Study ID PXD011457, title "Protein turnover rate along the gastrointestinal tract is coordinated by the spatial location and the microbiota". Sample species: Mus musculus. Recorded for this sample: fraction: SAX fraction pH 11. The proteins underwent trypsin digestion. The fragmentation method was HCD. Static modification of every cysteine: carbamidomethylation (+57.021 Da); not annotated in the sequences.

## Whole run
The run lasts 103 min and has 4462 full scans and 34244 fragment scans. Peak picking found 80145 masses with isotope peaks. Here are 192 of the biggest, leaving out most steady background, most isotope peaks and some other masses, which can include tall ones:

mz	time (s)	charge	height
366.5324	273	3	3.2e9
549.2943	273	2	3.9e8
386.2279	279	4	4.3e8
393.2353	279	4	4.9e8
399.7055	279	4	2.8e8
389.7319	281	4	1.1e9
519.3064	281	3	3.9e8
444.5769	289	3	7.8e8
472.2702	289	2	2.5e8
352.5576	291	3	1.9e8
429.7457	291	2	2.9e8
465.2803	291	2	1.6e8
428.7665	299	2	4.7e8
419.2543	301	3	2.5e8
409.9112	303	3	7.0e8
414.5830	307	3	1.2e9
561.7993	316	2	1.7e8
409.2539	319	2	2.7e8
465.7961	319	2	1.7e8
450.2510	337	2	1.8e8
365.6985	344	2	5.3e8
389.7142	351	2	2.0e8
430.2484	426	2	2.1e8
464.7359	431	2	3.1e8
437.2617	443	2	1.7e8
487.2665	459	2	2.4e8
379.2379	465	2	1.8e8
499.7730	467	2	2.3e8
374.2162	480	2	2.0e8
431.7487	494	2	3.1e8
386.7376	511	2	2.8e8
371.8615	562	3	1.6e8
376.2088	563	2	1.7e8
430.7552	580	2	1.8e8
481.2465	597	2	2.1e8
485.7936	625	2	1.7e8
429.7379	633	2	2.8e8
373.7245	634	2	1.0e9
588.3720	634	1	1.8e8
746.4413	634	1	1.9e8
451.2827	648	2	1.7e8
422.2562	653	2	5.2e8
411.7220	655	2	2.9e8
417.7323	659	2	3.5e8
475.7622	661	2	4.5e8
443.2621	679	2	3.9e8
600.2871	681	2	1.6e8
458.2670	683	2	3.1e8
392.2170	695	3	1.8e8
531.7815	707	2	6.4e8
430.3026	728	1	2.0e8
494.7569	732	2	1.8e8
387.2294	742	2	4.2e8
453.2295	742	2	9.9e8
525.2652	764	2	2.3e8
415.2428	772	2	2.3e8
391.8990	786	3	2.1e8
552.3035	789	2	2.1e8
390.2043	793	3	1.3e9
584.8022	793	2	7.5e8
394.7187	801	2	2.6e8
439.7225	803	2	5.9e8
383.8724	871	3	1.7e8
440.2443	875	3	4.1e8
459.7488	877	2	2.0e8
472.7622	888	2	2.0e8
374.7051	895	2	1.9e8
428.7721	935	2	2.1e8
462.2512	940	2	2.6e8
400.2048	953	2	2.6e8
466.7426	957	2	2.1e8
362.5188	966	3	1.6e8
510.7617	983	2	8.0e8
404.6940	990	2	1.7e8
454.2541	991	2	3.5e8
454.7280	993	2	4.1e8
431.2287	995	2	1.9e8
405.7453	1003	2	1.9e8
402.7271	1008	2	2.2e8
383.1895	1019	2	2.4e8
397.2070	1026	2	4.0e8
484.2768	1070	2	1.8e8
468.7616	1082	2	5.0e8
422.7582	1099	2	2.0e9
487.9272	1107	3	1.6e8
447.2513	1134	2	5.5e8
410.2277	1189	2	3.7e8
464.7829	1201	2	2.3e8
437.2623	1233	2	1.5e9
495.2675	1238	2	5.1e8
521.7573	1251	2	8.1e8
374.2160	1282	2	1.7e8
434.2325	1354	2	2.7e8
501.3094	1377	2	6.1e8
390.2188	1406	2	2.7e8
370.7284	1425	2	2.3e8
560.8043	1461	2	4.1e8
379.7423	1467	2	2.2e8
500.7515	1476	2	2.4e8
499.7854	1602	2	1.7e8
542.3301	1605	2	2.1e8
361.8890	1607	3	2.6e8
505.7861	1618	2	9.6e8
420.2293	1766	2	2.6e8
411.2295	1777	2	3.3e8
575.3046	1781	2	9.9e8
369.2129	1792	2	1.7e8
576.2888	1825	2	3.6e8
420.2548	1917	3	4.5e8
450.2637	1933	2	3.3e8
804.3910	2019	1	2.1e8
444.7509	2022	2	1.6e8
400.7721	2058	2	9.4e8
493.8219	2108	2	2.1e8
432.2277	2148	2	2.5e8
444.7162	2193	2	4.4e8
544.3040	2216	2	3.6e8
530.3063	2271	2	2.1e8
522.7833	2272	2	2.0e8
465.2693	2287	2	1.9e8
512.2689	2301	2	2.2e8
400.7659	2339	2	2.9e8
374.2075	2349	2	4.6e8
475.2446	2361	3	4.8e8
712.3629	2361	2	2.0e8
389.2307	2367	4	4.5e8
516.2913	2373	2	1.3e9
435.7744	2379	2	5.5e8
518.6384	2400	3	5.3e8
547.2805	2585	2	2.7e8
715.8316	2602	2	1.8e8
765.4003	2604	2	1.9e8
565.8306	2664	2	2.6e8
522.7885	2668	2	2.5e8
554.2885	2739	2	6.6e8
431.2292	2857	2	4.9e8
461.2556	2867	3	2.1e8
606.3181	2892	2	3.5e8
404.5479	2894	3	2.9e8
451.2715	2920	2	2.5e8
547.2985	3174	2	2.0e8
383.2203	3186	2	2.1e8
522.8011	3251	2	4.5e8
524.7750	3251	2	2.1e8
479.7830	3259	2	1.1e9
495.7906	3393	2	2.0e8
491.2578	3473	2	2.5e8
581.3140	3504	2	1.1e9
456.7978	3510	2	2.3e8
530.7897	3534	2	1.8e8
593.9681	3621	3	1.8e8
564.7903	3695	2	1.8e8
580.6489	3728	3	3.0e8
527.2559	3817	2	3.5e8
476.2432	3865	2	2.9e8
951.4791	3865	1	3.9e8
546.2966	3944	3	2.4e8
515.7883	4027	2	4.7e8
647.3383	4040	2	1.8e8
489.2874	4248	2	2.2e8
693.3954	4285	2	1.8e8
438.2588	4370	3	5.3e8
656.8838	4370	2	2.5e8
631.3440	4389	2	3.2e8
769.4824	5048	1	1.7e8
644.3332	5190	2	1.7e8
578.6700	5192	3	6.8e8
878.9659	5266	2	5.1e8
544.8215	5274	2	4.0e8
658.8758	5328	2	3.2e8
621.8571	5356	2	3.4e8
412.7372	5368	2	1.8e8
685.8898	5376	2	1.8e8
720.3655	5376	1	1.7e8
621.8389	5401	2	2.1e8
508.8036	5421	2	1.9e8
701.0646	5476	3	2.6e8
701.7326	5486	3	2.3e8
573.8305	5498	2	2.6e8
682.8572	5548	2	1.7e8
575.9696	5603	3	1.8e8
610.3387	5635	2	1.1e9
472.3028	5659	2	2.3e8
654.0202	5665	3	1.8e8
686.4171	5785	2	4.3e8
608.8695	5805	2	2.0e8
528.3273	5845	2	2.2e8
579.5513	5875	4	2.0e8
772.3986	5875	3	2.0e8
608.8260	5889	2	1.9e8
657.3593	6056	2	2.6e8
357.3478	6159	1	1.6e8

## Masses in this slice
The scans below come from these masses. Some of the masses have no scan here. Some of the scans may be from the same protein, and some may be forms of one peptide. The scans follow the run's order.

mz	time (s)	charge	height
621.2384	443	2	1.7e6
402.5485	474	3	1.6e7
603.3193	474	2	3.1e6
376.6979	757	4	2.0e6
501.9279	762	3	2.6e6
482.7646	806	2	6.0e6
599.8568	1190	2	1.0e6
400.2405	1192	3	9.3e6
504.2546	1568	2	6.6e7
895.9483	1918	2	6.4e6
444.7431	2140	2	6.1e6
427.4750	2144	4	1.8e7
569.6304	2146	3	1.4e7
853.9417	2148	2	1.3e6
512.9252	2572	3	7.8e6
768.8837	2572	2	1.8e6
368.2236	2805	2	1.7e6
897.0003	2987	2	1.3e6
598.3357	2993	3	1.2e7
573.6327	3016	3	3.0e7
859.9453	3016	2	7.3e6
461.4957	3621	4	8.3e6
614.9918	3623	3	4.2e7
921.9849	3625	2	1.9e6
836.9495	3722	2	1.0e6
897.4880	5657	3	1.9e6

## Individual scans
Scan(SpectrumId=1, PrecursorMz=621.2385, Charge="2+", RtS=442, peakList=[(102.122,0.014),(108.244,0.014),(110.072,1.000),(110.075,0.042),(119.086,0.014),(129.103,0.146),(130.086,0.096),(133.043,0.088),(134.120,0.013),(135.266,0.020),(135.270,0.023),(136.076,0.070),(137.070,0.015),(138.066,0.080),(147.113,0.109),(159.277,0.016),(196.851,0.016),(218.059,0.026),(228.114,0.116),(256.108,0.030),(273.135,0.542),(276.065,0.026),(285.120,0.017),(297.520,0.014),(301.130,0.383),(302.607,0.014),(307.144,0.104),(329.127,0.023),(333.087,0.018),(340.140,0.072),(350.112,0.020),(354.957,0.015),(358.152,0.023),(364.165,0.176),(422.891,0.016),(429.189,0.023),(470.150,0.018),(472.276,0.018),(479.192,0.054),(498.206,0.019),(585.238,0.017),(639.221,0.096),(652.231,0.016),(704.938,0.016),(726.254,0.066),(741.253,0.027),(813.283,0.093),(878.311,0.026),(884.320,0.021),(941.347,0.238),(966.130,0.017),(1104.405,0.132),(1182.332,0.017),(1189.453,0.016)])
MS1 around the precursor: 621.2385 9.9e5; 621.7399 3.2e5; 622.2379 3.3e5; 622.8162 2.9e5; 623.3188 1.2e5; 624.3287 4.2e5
Assignment: HYGASSCDGCK, probability 0.99
Peak assignments:
147.113	y1
307.144	y2
364.165	y3
479.192	y4
639.221	y5
726.254	y6
813.283	y7
884.320	y8
941.347	y9
1104.405	y10
301.130	b2
358.152	b3
429.189	b4
878.311	b8
129.103	y1-18
130.086	y1-17
340.140	b3-18
498.206	b5-18
585.238	b6-18
273.135	a2
218.059	internal GC
276.065	internal CD
333.087	internal CDG
110.072	imm. H
133.043	imm. C(cam)
136.076	imm. Y

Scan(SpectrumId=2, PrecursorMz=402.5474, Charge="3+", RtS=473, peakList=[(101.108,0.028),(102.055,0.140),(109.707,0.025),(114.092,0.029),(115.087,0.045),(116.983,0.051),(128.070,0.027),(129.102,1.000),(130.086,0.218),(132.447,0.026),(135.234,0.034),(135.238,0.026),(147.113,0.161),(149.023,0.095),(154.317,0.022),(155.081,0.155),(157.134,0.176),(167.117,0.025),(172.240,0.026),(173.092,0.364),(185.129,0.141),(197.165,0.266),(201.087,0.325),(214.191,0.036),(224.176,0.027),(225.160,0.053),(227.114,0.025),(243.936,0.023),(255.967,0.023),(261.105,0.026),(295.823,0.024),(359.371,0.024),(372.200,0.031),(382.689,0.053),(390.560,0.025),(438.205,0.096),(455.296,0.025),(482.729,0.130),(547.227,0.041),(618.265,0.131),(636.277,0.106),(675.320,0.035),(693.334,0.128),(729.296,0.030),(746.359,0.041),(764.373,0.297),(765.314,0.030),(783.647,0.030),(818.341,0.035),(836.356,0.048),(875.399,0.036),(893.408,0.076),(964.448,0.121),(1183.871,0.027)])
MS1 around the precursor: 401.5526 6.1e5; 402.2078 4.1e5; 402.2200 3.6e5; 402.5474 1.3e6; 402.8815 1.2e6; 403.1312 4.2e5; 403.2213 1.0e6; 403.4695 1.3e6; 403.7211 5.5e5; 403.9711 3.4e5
Assignment: KIAEAGSRMDK, probability 0.99
Peak assignments:
147.113	y1
693.334	y6
764.373	y7
382.689	y7^2
893.408	y8
964.448	y9
482.729	y9^2
129.102	y1-18
130.086	y1-17
675.320	y6-18
746.359	y7-18
875.399	y8-18
438.205	y8-18^2
224.176	b2-18
225.160	b2-17
101.108	a1
214.191	a2
372.200	internal AGSR
102.055	imm. E

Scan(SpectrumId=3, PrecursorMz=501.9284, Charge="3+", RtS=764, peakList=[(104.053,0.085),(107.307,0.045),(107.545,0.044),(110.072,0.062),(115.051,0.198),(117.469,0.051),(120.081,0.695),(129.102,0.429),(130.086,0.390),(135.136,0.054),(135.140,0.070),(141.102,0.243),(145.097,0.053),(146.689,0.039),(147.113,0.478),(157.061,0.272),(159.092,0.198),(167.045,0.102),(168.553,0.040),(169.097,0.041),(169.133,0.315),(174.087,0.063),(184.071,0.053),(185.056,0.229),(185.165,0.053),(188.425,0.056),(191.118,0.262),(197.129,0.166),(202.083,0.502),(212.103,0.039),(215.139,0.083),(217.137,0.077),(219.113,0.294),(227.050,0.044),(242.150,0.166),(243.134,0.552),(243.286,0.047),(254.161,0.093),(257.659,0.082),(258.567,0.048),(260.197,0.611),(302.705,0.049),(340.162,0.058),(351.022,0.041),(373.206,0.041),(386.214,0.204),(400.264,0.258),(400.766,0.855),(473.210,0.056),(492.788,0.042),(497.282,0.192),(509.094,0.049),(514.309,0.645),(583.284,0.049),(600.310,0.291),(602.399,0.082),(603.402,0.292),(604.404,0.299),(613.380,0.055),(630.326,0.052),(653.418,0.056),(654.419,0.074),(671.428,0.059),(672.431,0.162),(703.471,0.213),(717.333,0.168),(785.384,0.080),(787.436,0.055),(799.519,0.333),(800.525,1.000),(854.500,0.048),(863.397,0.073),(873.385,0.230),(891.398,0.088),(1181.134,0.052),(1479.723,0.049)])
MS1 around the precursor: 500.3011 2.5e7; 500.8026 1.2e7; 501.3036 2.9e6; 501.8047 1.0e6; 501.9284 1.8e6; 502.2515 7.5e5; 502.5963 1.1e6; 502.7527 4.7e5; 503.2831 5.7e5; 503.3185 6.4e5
Assignment: MLRSNDSSVPRNK, probability 0.90
Peak assignments:
147.113	y1
514.309	y4
257.659	y4^2
613.380	y5
787.436	y7
630.326	y11^2
717.333	b6
891.398	b8
129.102	y1-18
130.086	y1-17
497.282	y4-17
873.385	b8-18
217.137	a2
104.053	imm. M

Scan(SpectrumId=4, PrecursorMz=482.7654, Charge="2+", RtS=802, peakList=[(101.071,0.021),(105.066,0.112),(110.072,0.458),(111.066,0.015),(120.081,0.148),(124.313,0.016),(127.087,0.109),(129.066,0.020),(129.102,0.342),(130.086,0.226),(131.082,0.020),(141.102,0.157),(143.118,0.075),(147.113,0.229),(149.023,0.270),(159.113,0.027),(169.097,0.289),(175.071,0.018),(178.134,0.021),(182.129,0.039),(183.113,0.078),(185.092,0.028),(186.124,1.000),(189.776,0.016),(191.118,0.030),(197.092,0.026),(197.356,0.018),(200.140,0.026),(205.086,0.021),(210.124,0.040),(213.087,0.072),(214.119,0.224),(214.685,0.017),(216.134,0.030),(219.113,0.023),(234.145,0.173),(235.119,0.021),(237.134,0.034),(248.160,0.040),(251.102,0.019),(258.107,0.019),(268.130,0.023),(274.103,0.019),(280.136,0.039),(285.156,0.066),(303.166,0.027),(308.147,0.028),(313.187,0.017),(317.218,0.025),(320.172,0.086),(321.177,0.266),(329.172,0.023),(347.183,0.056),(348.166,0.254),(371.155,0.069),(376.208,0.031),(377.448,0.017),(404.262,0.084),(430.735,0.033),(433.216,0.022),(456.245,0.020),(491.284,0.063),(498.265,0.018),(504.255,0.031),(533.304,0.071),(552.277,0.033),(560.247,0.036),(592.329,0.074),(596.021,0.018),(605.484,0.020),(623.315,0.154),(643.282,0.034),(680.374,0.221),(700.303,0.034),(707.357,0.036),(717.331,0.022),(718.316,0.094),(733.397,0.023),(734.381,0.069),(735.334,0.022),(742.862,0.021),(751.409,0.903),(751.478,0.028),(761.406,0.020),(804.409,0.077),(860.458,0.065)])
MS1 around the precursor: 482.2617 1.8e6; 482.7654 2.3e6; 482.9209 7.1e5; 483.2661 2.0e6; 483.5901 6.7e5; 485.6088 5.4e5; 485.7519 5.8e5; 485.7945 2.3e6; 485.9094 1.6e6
Assignment: NVAFERTK, probability 0.99
Peak assignments:
147.113	y1
248.160	y2
404.262	y3
533.304	y4
680.374	y5
751.409	y6
376.208	y6^2
214.119	b2
285.156	b3
129.102	y1-18
130.086	y1-17
733.397	y6-18
734.381	y6-17
197.092	b2-17
268.130	b3-17
186.124	a2
191.118	internal AF-28
219.113	internal AF
433.216	internal FER
504.255	internal AFER
120.081	imm. F

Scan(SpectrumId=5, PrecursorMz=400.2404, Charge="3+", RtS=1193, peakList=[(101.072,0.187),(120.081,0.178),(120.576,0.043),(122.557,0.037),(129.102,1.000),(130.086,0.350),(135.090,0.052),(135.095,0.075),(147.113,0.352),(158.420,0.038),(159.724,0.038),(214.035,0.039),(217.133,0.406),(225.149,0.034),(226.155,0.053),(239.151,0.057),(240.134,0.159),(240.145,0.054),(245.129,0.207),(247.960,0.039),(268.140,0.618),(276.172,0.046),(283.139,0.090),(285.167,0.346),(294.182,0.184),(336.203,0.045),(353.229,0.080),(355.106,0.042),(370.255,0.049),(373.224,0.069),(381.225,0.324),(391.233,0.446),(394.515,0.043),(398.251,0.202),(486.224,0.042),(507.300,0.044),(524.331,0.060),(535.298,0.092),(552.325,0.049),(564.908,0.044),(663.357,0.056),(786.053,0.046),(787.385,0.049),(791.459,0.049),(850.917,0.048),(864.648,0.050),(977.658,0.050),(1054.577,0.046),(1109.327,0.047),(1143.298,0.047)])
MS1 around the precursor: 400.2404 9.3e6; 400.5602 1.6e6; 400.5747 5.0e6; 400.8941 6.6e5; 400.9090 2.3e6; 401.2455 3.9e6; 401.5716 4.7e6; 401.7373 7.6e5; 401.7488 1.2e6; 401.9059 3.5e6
Assignment: QRLPGQKPFK, probability 0.99
Peak assignments:
147.113	y1
294.182	y2
391.233	y3
285.167	b2
398.251	b3
552.325	b5
129.102	y1-18
130.086	y1-17
276.172	y2-18
373.224	y3-18
268.140	b2-17
381.225	b3-17
239.151	b4-18^2
535.298	b5-17
663.357	b6-17
791.459	b7-17
101.072	a1
370.255	a3
524.331	a5
217.133	internal PF-28
226.155	internal KP
245.129	internal PF
283.139	internal PGQ
120.081	imm. F

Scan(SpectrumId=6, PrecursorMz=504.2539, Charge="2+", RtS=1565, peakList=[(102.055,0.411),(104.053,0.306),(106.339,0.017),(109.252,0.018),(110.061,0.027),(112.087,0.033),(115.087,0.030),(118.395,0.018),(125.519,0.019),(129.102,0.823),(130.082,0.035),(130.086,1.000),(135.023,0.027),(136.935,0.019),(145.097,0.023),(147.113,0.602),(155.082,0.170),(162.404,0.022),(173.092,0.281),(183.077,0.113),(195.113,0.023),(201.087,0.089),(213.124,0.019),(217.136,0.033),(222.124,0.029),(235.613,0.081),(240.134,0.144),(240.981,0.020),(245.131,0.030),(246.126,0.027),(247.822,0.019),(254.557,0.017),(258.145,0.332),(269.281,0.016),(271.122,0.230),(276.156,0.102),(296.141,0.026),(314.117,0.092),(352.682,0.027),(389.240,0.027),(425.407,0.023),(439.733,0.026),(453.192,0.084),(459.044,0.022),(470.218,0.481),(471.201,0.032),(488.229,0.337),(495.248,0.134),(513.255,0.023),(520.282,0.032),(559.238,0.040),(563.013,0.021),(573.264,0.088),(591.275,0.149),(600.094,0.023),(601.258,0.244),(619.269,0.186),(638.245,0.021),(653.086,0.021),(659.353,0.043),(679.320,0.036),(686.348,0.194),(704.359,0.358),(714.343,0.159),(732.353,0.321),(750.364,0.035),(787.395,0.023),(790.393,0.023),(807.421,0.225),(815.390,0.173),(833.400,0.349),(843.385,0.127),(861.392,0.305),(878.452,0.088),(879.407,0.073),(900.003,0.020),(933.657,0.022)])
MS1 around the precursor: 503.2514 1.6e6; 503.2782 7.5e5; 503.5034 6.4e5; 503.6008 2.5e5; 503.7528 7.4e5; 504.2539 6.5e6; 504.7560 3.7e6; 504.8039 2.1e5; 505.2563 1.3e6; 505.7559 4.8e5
Assignment: EAMRMLEK, probability 0.99
Peak assignments:
147.113	y1
276.156	y2
389.240	y3
520.282	y4
807.421	y6
878.452	y7
439.733	y7^2
201.087	b2
488.229	b4
619.269	b5
732.353	b6
861.392	b7
129.102	y1-18
130.086	y1-17
258.145	y2-18
659.353	y5-17
790.393	y6-17
183.077	b2-18
314.117	b3-18
470.218	b4-18
471.201	b4-17
235.613	b4-18^2
601.258	b5-18
714.343	b6-18
843.385	b7-18
102.055	a1
173.092	a2
591.275	a5
704.359	a6
833.400	a7
495.248	p-18^2
217.136	internal ML-28
245.131	internal ML
104.053	imm. M
112.087	imm. R-17

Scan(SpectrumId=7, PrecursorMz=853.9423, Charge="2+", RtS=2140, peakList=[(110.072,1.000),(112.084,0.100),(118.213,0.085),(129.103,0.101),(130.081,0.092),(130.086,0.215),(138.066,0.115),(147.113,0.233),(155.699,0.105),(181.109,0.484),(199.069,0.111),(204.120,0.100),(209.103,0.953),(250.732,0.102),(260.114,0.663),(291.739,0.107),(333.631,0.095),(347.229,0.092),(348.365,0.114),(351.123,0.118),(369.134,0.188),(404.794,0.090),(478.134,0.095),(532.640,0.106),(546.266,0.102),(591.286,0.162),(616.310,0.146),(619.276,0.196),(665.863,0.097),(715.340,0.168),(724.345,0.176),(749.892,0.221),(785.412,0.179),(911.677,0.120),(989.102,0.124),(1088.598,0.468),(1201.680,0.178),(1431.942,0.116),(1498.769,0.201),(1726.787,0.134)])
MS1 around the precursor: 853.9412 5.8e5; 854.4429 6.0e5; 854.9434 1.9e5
Assignment: HACHLSQRLQESLK, probability 0.99
Peak assignments:
147.113	y1
347.229	y3
1088.598	y9
1201.680	y10
1498.769	y12
749.892	y12^2
785.412	y13^2
209.103	b2
369.134	b3
619.276	b5
616.310	b10^2
724.345	b12^2
129.103	y1-18
130.086	y1-17
351.123	b3-18
715.340	b12-18^2
181.109	a2
591.286	a5
110.072	imm. H

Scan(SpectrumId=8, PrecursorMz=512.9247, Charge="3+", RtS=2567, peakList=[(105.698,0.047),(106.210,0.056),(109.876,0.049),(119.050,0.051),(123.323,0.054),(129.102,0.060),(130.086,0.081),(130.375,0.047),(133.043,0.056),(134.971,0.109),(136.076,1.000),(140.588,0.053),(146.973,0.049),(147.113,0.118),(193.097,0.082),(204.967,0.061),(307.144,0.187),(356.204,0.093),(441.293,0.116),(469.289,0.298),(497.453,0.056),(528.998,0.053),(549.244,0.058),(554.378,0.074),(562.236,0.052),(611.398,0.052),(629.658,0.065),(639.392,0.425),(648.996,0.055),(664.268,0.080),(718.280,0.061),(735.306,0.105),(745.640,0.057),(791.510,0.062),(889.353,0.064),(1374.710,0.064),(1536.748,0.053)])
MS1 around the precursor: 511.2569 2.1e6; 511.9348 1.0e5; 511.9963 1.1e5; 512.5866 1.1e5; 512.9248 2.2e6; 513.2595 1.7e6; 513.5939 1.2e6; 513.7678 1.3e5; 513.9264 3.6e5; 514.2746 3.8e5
Assignment: QRALLGYADNQCK, probability 0.99
Peak assignments:
147.113	y1
307.144	y2
549.244	y4
664.268	y5
735.306	y6
356.204	b3
469.289	b4
639.392	b6
129.102	y1-18
130.086	y1-17
718.280	y6-17
441.293	a4
611.398	a6
1536.748	p
133.043	imm. C(cam)
136.076	imm. Y

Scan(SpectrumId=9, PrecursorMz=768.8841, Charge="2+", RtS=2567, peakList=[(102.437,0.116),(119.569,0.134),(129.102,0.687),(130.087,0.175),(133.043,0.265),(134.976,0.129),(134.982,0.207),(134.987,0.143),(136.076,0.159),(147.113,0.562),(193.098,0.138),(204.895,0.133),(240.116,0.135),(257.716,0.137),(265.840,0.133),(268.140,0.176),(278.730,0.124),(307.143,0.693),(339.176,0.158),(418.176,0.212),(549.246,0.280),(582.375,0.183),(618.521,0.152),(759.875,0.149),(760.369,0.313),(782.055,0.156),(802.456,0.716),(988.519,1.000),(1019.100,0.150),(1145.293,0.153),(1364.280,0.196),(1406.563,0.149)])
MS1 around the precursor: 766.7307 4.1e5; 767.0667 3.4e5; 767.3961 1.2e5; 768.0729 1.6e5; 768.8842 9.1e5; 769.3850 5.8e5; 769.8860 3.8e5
The same neutral mass as scan 8, in a different charge state and at about the same time. The peaks in common include scan 8's y1, y2 and y4.
Assignment: QRALLGYADNQCK, probability 0.90
Peak assignments:
147.113	y1
307.143	y2
549.246	y4
582.375	b5
802.456	b7
988.519	b9
129.102	y1-18
130.087	y1-17
418.176	y3-17
268.140	b2-17
339.176	b3-17
759.875	p-18^2
760.369	p-17^2
133.043	imm. C(cam)
136.076	imm. Y

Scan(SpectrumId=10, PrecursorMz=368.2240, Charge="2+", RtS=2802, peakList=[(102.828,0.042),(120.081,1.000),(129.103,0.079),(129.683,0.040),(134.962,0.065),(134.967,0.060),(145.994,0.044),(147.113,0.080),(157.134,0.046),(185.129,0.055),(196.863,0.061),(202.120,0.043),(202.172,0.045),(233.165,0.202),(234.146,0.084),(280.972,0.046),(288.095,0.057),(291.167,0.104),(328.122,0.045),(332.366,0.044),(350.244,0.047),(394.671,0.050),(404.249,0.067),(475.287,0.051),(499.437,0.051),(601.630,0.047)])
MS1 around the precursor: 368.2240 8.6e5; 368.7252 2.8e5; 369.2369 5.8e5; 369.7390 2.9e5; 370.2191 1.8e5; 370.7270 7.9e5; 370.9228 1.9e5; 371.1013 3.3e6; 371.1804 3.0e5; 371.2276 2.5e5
Assignment: FLALGSK, probability 0.75; else FIALGSK, probability 0.10
The sequence fits with Ile and with Leu.
Peak assignments, assuming the first:
147.113	y1
234.146	y2
291.167	y3
404.249	y4
475.287	y5
129.103	y1-18
233.165	a2
157.134	internal LA-28
185.129	internal LA
120.081	imm. F

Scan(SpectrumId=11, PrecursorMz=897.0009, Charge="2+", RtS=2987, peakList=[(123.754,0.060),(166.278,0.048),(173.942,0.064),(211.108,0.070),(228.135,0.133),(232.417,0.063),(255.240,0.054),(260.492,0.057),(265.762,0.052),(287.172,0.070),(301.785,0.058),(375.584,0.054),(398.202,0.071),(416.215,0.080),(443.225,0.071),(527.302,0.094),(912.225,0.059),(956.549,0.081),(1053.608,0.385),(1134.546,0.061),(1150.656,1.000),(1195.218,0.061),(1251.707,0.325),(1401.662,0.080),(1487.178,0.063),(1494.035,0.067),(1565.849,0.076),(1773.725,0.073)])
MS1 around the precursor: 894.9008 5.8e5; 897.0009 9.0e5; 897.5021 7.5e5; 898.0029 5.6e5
Assignment: VQGTGVTPPPTPLGTRSK, probability 0.90
Peak assignments:
956.549	y9
1053.608	y10
527.302	y10^2
1150.656	y11
1251.707	y12
1565.849	y16
228.135	b2
443.225	b5
211.108	b2-17

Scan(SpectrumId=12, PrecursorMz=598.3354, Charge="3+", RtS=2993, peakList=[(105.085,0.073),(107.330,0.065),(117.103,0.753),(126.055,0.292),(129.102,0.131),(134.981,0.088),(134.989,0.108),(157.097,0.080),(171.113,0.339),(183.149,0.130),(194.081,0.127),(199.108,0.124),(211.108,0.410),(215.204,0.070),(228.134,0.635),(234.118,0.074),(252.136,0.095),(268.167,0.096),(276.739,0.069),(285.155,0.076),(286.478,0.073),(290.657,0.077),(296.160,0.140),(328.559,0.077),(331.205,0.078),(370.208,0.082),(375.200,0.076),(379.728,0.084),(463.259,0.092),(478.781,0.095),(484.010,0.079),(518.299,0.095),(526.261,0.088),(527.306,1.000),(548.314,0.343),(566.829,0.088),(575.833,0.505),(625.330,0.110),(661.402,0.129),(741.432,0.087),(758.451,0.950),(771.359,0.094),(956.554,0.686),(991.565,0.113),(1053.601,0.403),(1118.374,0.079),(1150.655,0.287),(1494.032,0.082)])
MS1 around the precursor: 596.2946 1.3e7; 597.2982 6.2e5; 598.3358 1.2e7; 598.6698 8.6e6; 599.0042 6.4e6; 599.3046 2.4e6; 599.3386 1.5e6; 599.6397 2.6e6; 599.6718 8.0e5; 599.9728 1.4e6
Same neutral mass as scan 11, in a different charge state and at about the same time. The peaks in common include that scan's b2, y9, y10, y10^2 and y11.
Assignment: VQGTGVTPPPTPLGTRSK, probability 0.90
Peak assignments:
548.314	y5
661.402	y6
331.205	y6^2
758.451	y7
379.728	y7^2
956.554	y9
478.781	y9^2
1053.601	y10
527.306	y10^2
1150.655	y11
575.833	y11^2
228.134	b2
285.155	b3
129.102	y1-18
741.432	y7-17
518.299	y10-18^2
566.829	y11-18^2
211.108	b2-17
625.330	b7-18
157.097	internal GV
171.113	internal LG
199.108	internal TP
268.167	internal PLG
296.160	internal TPP

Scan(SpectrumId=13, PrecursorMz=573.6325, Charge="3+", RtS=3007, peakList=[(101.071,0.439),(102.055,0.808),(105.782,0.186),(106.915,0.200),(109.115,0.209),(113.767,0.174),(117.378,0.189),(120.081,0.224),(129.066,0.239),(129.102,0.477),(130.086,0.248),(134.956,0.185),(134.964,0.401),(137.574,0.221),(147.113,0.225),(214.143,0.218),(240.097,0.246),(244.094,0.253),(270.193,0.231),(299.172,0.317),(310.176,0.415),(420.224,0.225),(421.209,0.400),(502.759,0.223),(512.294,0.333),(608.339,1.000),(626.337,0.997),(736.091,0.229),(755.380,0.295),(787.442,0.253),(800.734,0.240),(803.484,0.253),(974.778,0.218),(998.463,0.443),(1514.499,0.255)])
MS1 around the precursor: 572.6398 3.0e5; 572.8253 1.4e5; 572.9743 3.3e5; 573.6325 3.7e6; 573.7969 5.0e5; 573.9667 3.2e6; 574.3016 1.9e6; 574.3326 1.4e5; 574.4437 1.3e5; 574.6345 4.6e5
Assignment: LRNAGNEQDLGIQYK, probability 0.99
Peak assignments:
147.113	y1
310.176	y2
608.339	y5
270.193	b2
512.294	b5
626.337	b6
755.380	b7
998.463	b9
129.102	y1-18
130.086	y1-17
420.224	y3-18
421.209	y3-17
299.172	internal GIQ
101.071	imm. Q
102.055	imm. E

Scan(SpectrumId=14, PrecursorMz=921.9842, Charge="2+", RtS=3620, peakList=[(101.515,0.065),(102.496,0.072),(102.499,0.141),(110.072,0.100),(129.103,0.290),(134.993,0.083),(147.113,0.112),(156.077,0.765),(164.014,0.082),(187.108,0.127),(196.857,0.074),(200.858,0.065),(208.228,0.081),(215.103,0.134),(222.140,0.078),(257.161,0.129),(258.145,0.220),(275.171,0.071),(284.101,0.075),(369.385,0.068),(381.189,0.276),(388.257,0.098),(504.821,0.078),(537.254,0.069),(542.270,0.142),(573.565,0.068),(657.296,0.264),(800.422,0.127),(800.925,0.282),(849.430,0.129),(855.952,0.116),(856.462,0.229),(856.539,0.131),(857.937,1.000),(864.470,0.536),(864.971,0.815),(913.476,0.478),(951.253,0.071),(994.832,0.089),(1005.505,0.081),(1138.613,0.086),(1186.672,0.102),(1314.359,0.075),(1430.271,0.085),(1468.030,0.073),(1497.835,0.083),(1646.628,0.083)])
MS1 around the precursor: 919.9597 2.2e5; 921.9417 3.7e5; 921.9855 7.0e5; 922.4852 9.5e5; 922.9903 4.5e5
Assignment: DVGNRDQMAAARGILQK, probability 0.99
Peak assignments:
147.113	y1
275.171	y2
388.257	y3
856.539	y8
1186.672	y11
864.470	y16^2
215.103	b2
542.270	b5
657.296	b6
129.103	y1-18
257.161	y2-18
258.145	y2-17
855.952	y16-17^2
187.108	a2
913.476	p-17^2
864.971	y16^2 M+1

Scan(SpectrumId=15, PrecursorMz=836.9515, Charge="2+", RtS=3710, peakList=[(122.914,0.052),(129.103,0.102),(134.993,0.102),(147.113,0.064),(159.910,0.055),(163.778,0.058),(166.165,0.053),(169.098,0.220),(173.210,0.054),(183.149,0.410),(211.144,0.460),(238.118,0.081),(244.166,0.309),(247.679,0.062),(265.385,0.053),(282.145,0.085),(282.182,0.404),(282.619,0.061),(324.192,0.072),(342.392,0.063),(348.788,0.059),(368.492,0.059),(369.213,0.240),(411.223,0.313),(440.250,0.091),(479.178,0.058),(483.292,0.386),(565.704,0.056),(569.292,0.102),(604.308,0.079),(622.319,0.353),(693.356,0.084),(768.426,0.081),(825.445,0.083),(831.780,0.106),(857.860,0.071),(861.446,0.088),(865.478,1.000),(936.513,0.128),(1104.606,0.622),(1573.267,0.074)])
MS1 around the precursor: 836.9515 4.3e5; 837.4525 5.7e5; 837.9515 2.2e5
Assignment: ASPLAEPAAPPSTPAAPK, probability 0.99
Peak assignments:
147.113	y1
244.166	y2
483.292	y5
768.426	y8
865.478	y9
936.513	y10
1104.606	y12
369.213	b4
440.250	b5
569.292	b6
129.103	y1-18
238.118	b3-18
169.098	internal PA
183.149	internal PL-28
211.144	internal PL
282.145	internal PPS
282.182	internal PLA
411.223	internal PLAE

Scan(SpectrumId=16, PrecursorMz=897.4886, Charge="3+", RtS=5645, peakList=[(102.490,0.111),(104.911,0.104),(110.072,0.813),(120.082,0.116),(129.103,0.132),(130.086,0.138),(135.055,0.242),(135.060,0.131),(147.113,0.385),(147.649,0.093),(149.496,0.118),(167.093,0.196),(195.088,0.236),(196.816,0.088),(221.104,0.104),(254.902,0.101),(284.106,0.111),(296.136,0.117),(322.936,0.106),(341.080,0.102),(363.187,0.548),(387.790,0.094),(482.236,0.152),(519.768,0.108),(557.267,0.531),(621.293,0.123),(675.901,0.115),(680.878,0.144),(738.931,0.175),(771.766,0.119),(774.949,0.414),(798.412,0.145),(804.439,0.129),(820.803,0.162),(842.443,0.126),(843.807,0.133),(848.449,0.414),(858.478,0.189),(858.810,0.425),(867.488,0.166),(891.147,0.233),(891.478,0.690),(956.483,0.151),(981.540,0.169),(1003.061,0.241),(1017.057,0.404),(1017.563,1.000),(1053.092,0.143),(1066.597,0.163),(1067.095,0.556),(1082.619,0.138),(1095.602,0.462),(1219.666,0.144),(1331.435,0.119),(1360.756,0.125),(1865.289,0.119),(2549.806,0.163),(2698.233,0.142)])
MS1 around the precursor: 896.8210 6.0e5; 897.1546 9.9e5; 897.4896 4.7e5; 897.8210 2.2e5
Assignment: DDVERGRLPLLLVANAGTAAVGHTDK via the M+2 peak, probability 0.90
Peak assignments:
147.113	y1
363.187	y3
557.267	y5
798.412	y8
956.483	y10
519.768	b9^2
738.931	b13^2
981.540	b19^2
1017.057	b20^2
1066.597	b21^2
129.103	y1-18
130.086	y1-17
482.236	y4-18
1360.756	b12-17
680.878	b12-17^2
858.478	b16-17^2
891.147	p-17^3
296.136	internal GHT
110.072	imm. H
891.478	p-17^3 M+1
1017.563	b20^2 M+1
1067.095	b21^2 M+1

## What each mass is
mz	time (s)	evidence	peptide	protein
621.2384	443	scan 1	HYGASSCDGCK	Hnf4a (or a close relative)
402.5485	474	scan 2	KIAEAGSRMDK	Ctnna1 (or a close relative)
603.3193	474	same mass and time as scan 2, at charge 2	KIAEAGSRMDK	Ctnna1 (or a close relative)
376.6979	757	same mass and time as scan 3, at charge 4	MLRSNDSSVPRNK	Scfd1
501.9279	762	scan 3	MLRSNDSSVPRNK	Scfd1
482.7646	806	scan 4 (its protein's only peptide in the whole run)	NVAFERTK	Ankrd13a (rests on one peptide)
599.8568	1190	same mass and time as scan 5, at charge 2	QRLPGQKPFK	Pdxdc1
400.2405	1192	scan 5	QRLPGQKPFK	Pdxdc1
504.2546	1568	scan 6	EAMRMLEK	Pdxdc1
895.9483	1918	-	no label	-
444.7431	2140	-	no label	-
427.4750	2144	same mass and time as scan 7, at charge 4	HACHLSQRLQESLK	Pdxdc1
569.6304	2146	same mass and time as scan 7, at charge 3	HACHLSQRLQESLK	Pdxdc1
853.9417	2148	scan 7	HACHLSQRLQESLK	Pdxdc1
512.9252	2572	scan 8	QRALLGYADNQCK	Glod4
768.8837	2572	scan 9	QRALLGYADNQCK	Glod4
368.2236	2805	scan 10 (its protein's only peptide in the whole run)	FLALGSK (I or L uncertain)	Epb41 (or a close relative) (rests on one peptide)
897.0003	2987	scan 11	VQGTGVTPPPTPLGTRSK	Pdxdc1
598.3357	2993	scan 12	VQGTGVTPPPTPLGTRSK	Pdxdc1
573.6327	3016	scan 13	LRNAGNEQDLGIQYK	Ctnna1
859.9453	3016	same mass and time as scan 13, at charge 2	LRNAGNEQDLGIQYK	Ctnna1
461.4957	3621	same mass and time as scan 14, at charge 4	DVGNRDQMAAARGILQK	Ctnna1
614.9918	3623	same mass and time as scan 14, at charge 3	DVGNRDQMAAARGILQK	Ctnna1
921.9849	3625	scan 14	DVGNRDQMAAARGILQK	Ctnna1
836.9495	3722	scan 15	ASPLAEPAAPPSTPAAPK	Rtn4
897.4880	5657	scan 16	DDVERGRLPLLLVANAGTAAVGHTDK via the M+2 peak	Pdxdc1

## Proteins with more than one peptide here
- Scans 2, 13 and 14: 3 peptides of Catenin alpha-1 (Ctnna1, P26231). These scans cover residues 164-178, 200-216 and 748-758 of its 906 residues. 1 of the peptides could also come from a close relative.
- Scans 5, 6, 7, 11, 12 and 16: 5 peptides of Pyridoxal-dependent decarboxylase domain-containing protein 1 (Pdxdc1, Q99K01). These scans cover residues 22-29, 227-252, 359-372 and 681-708 of its 787 residues.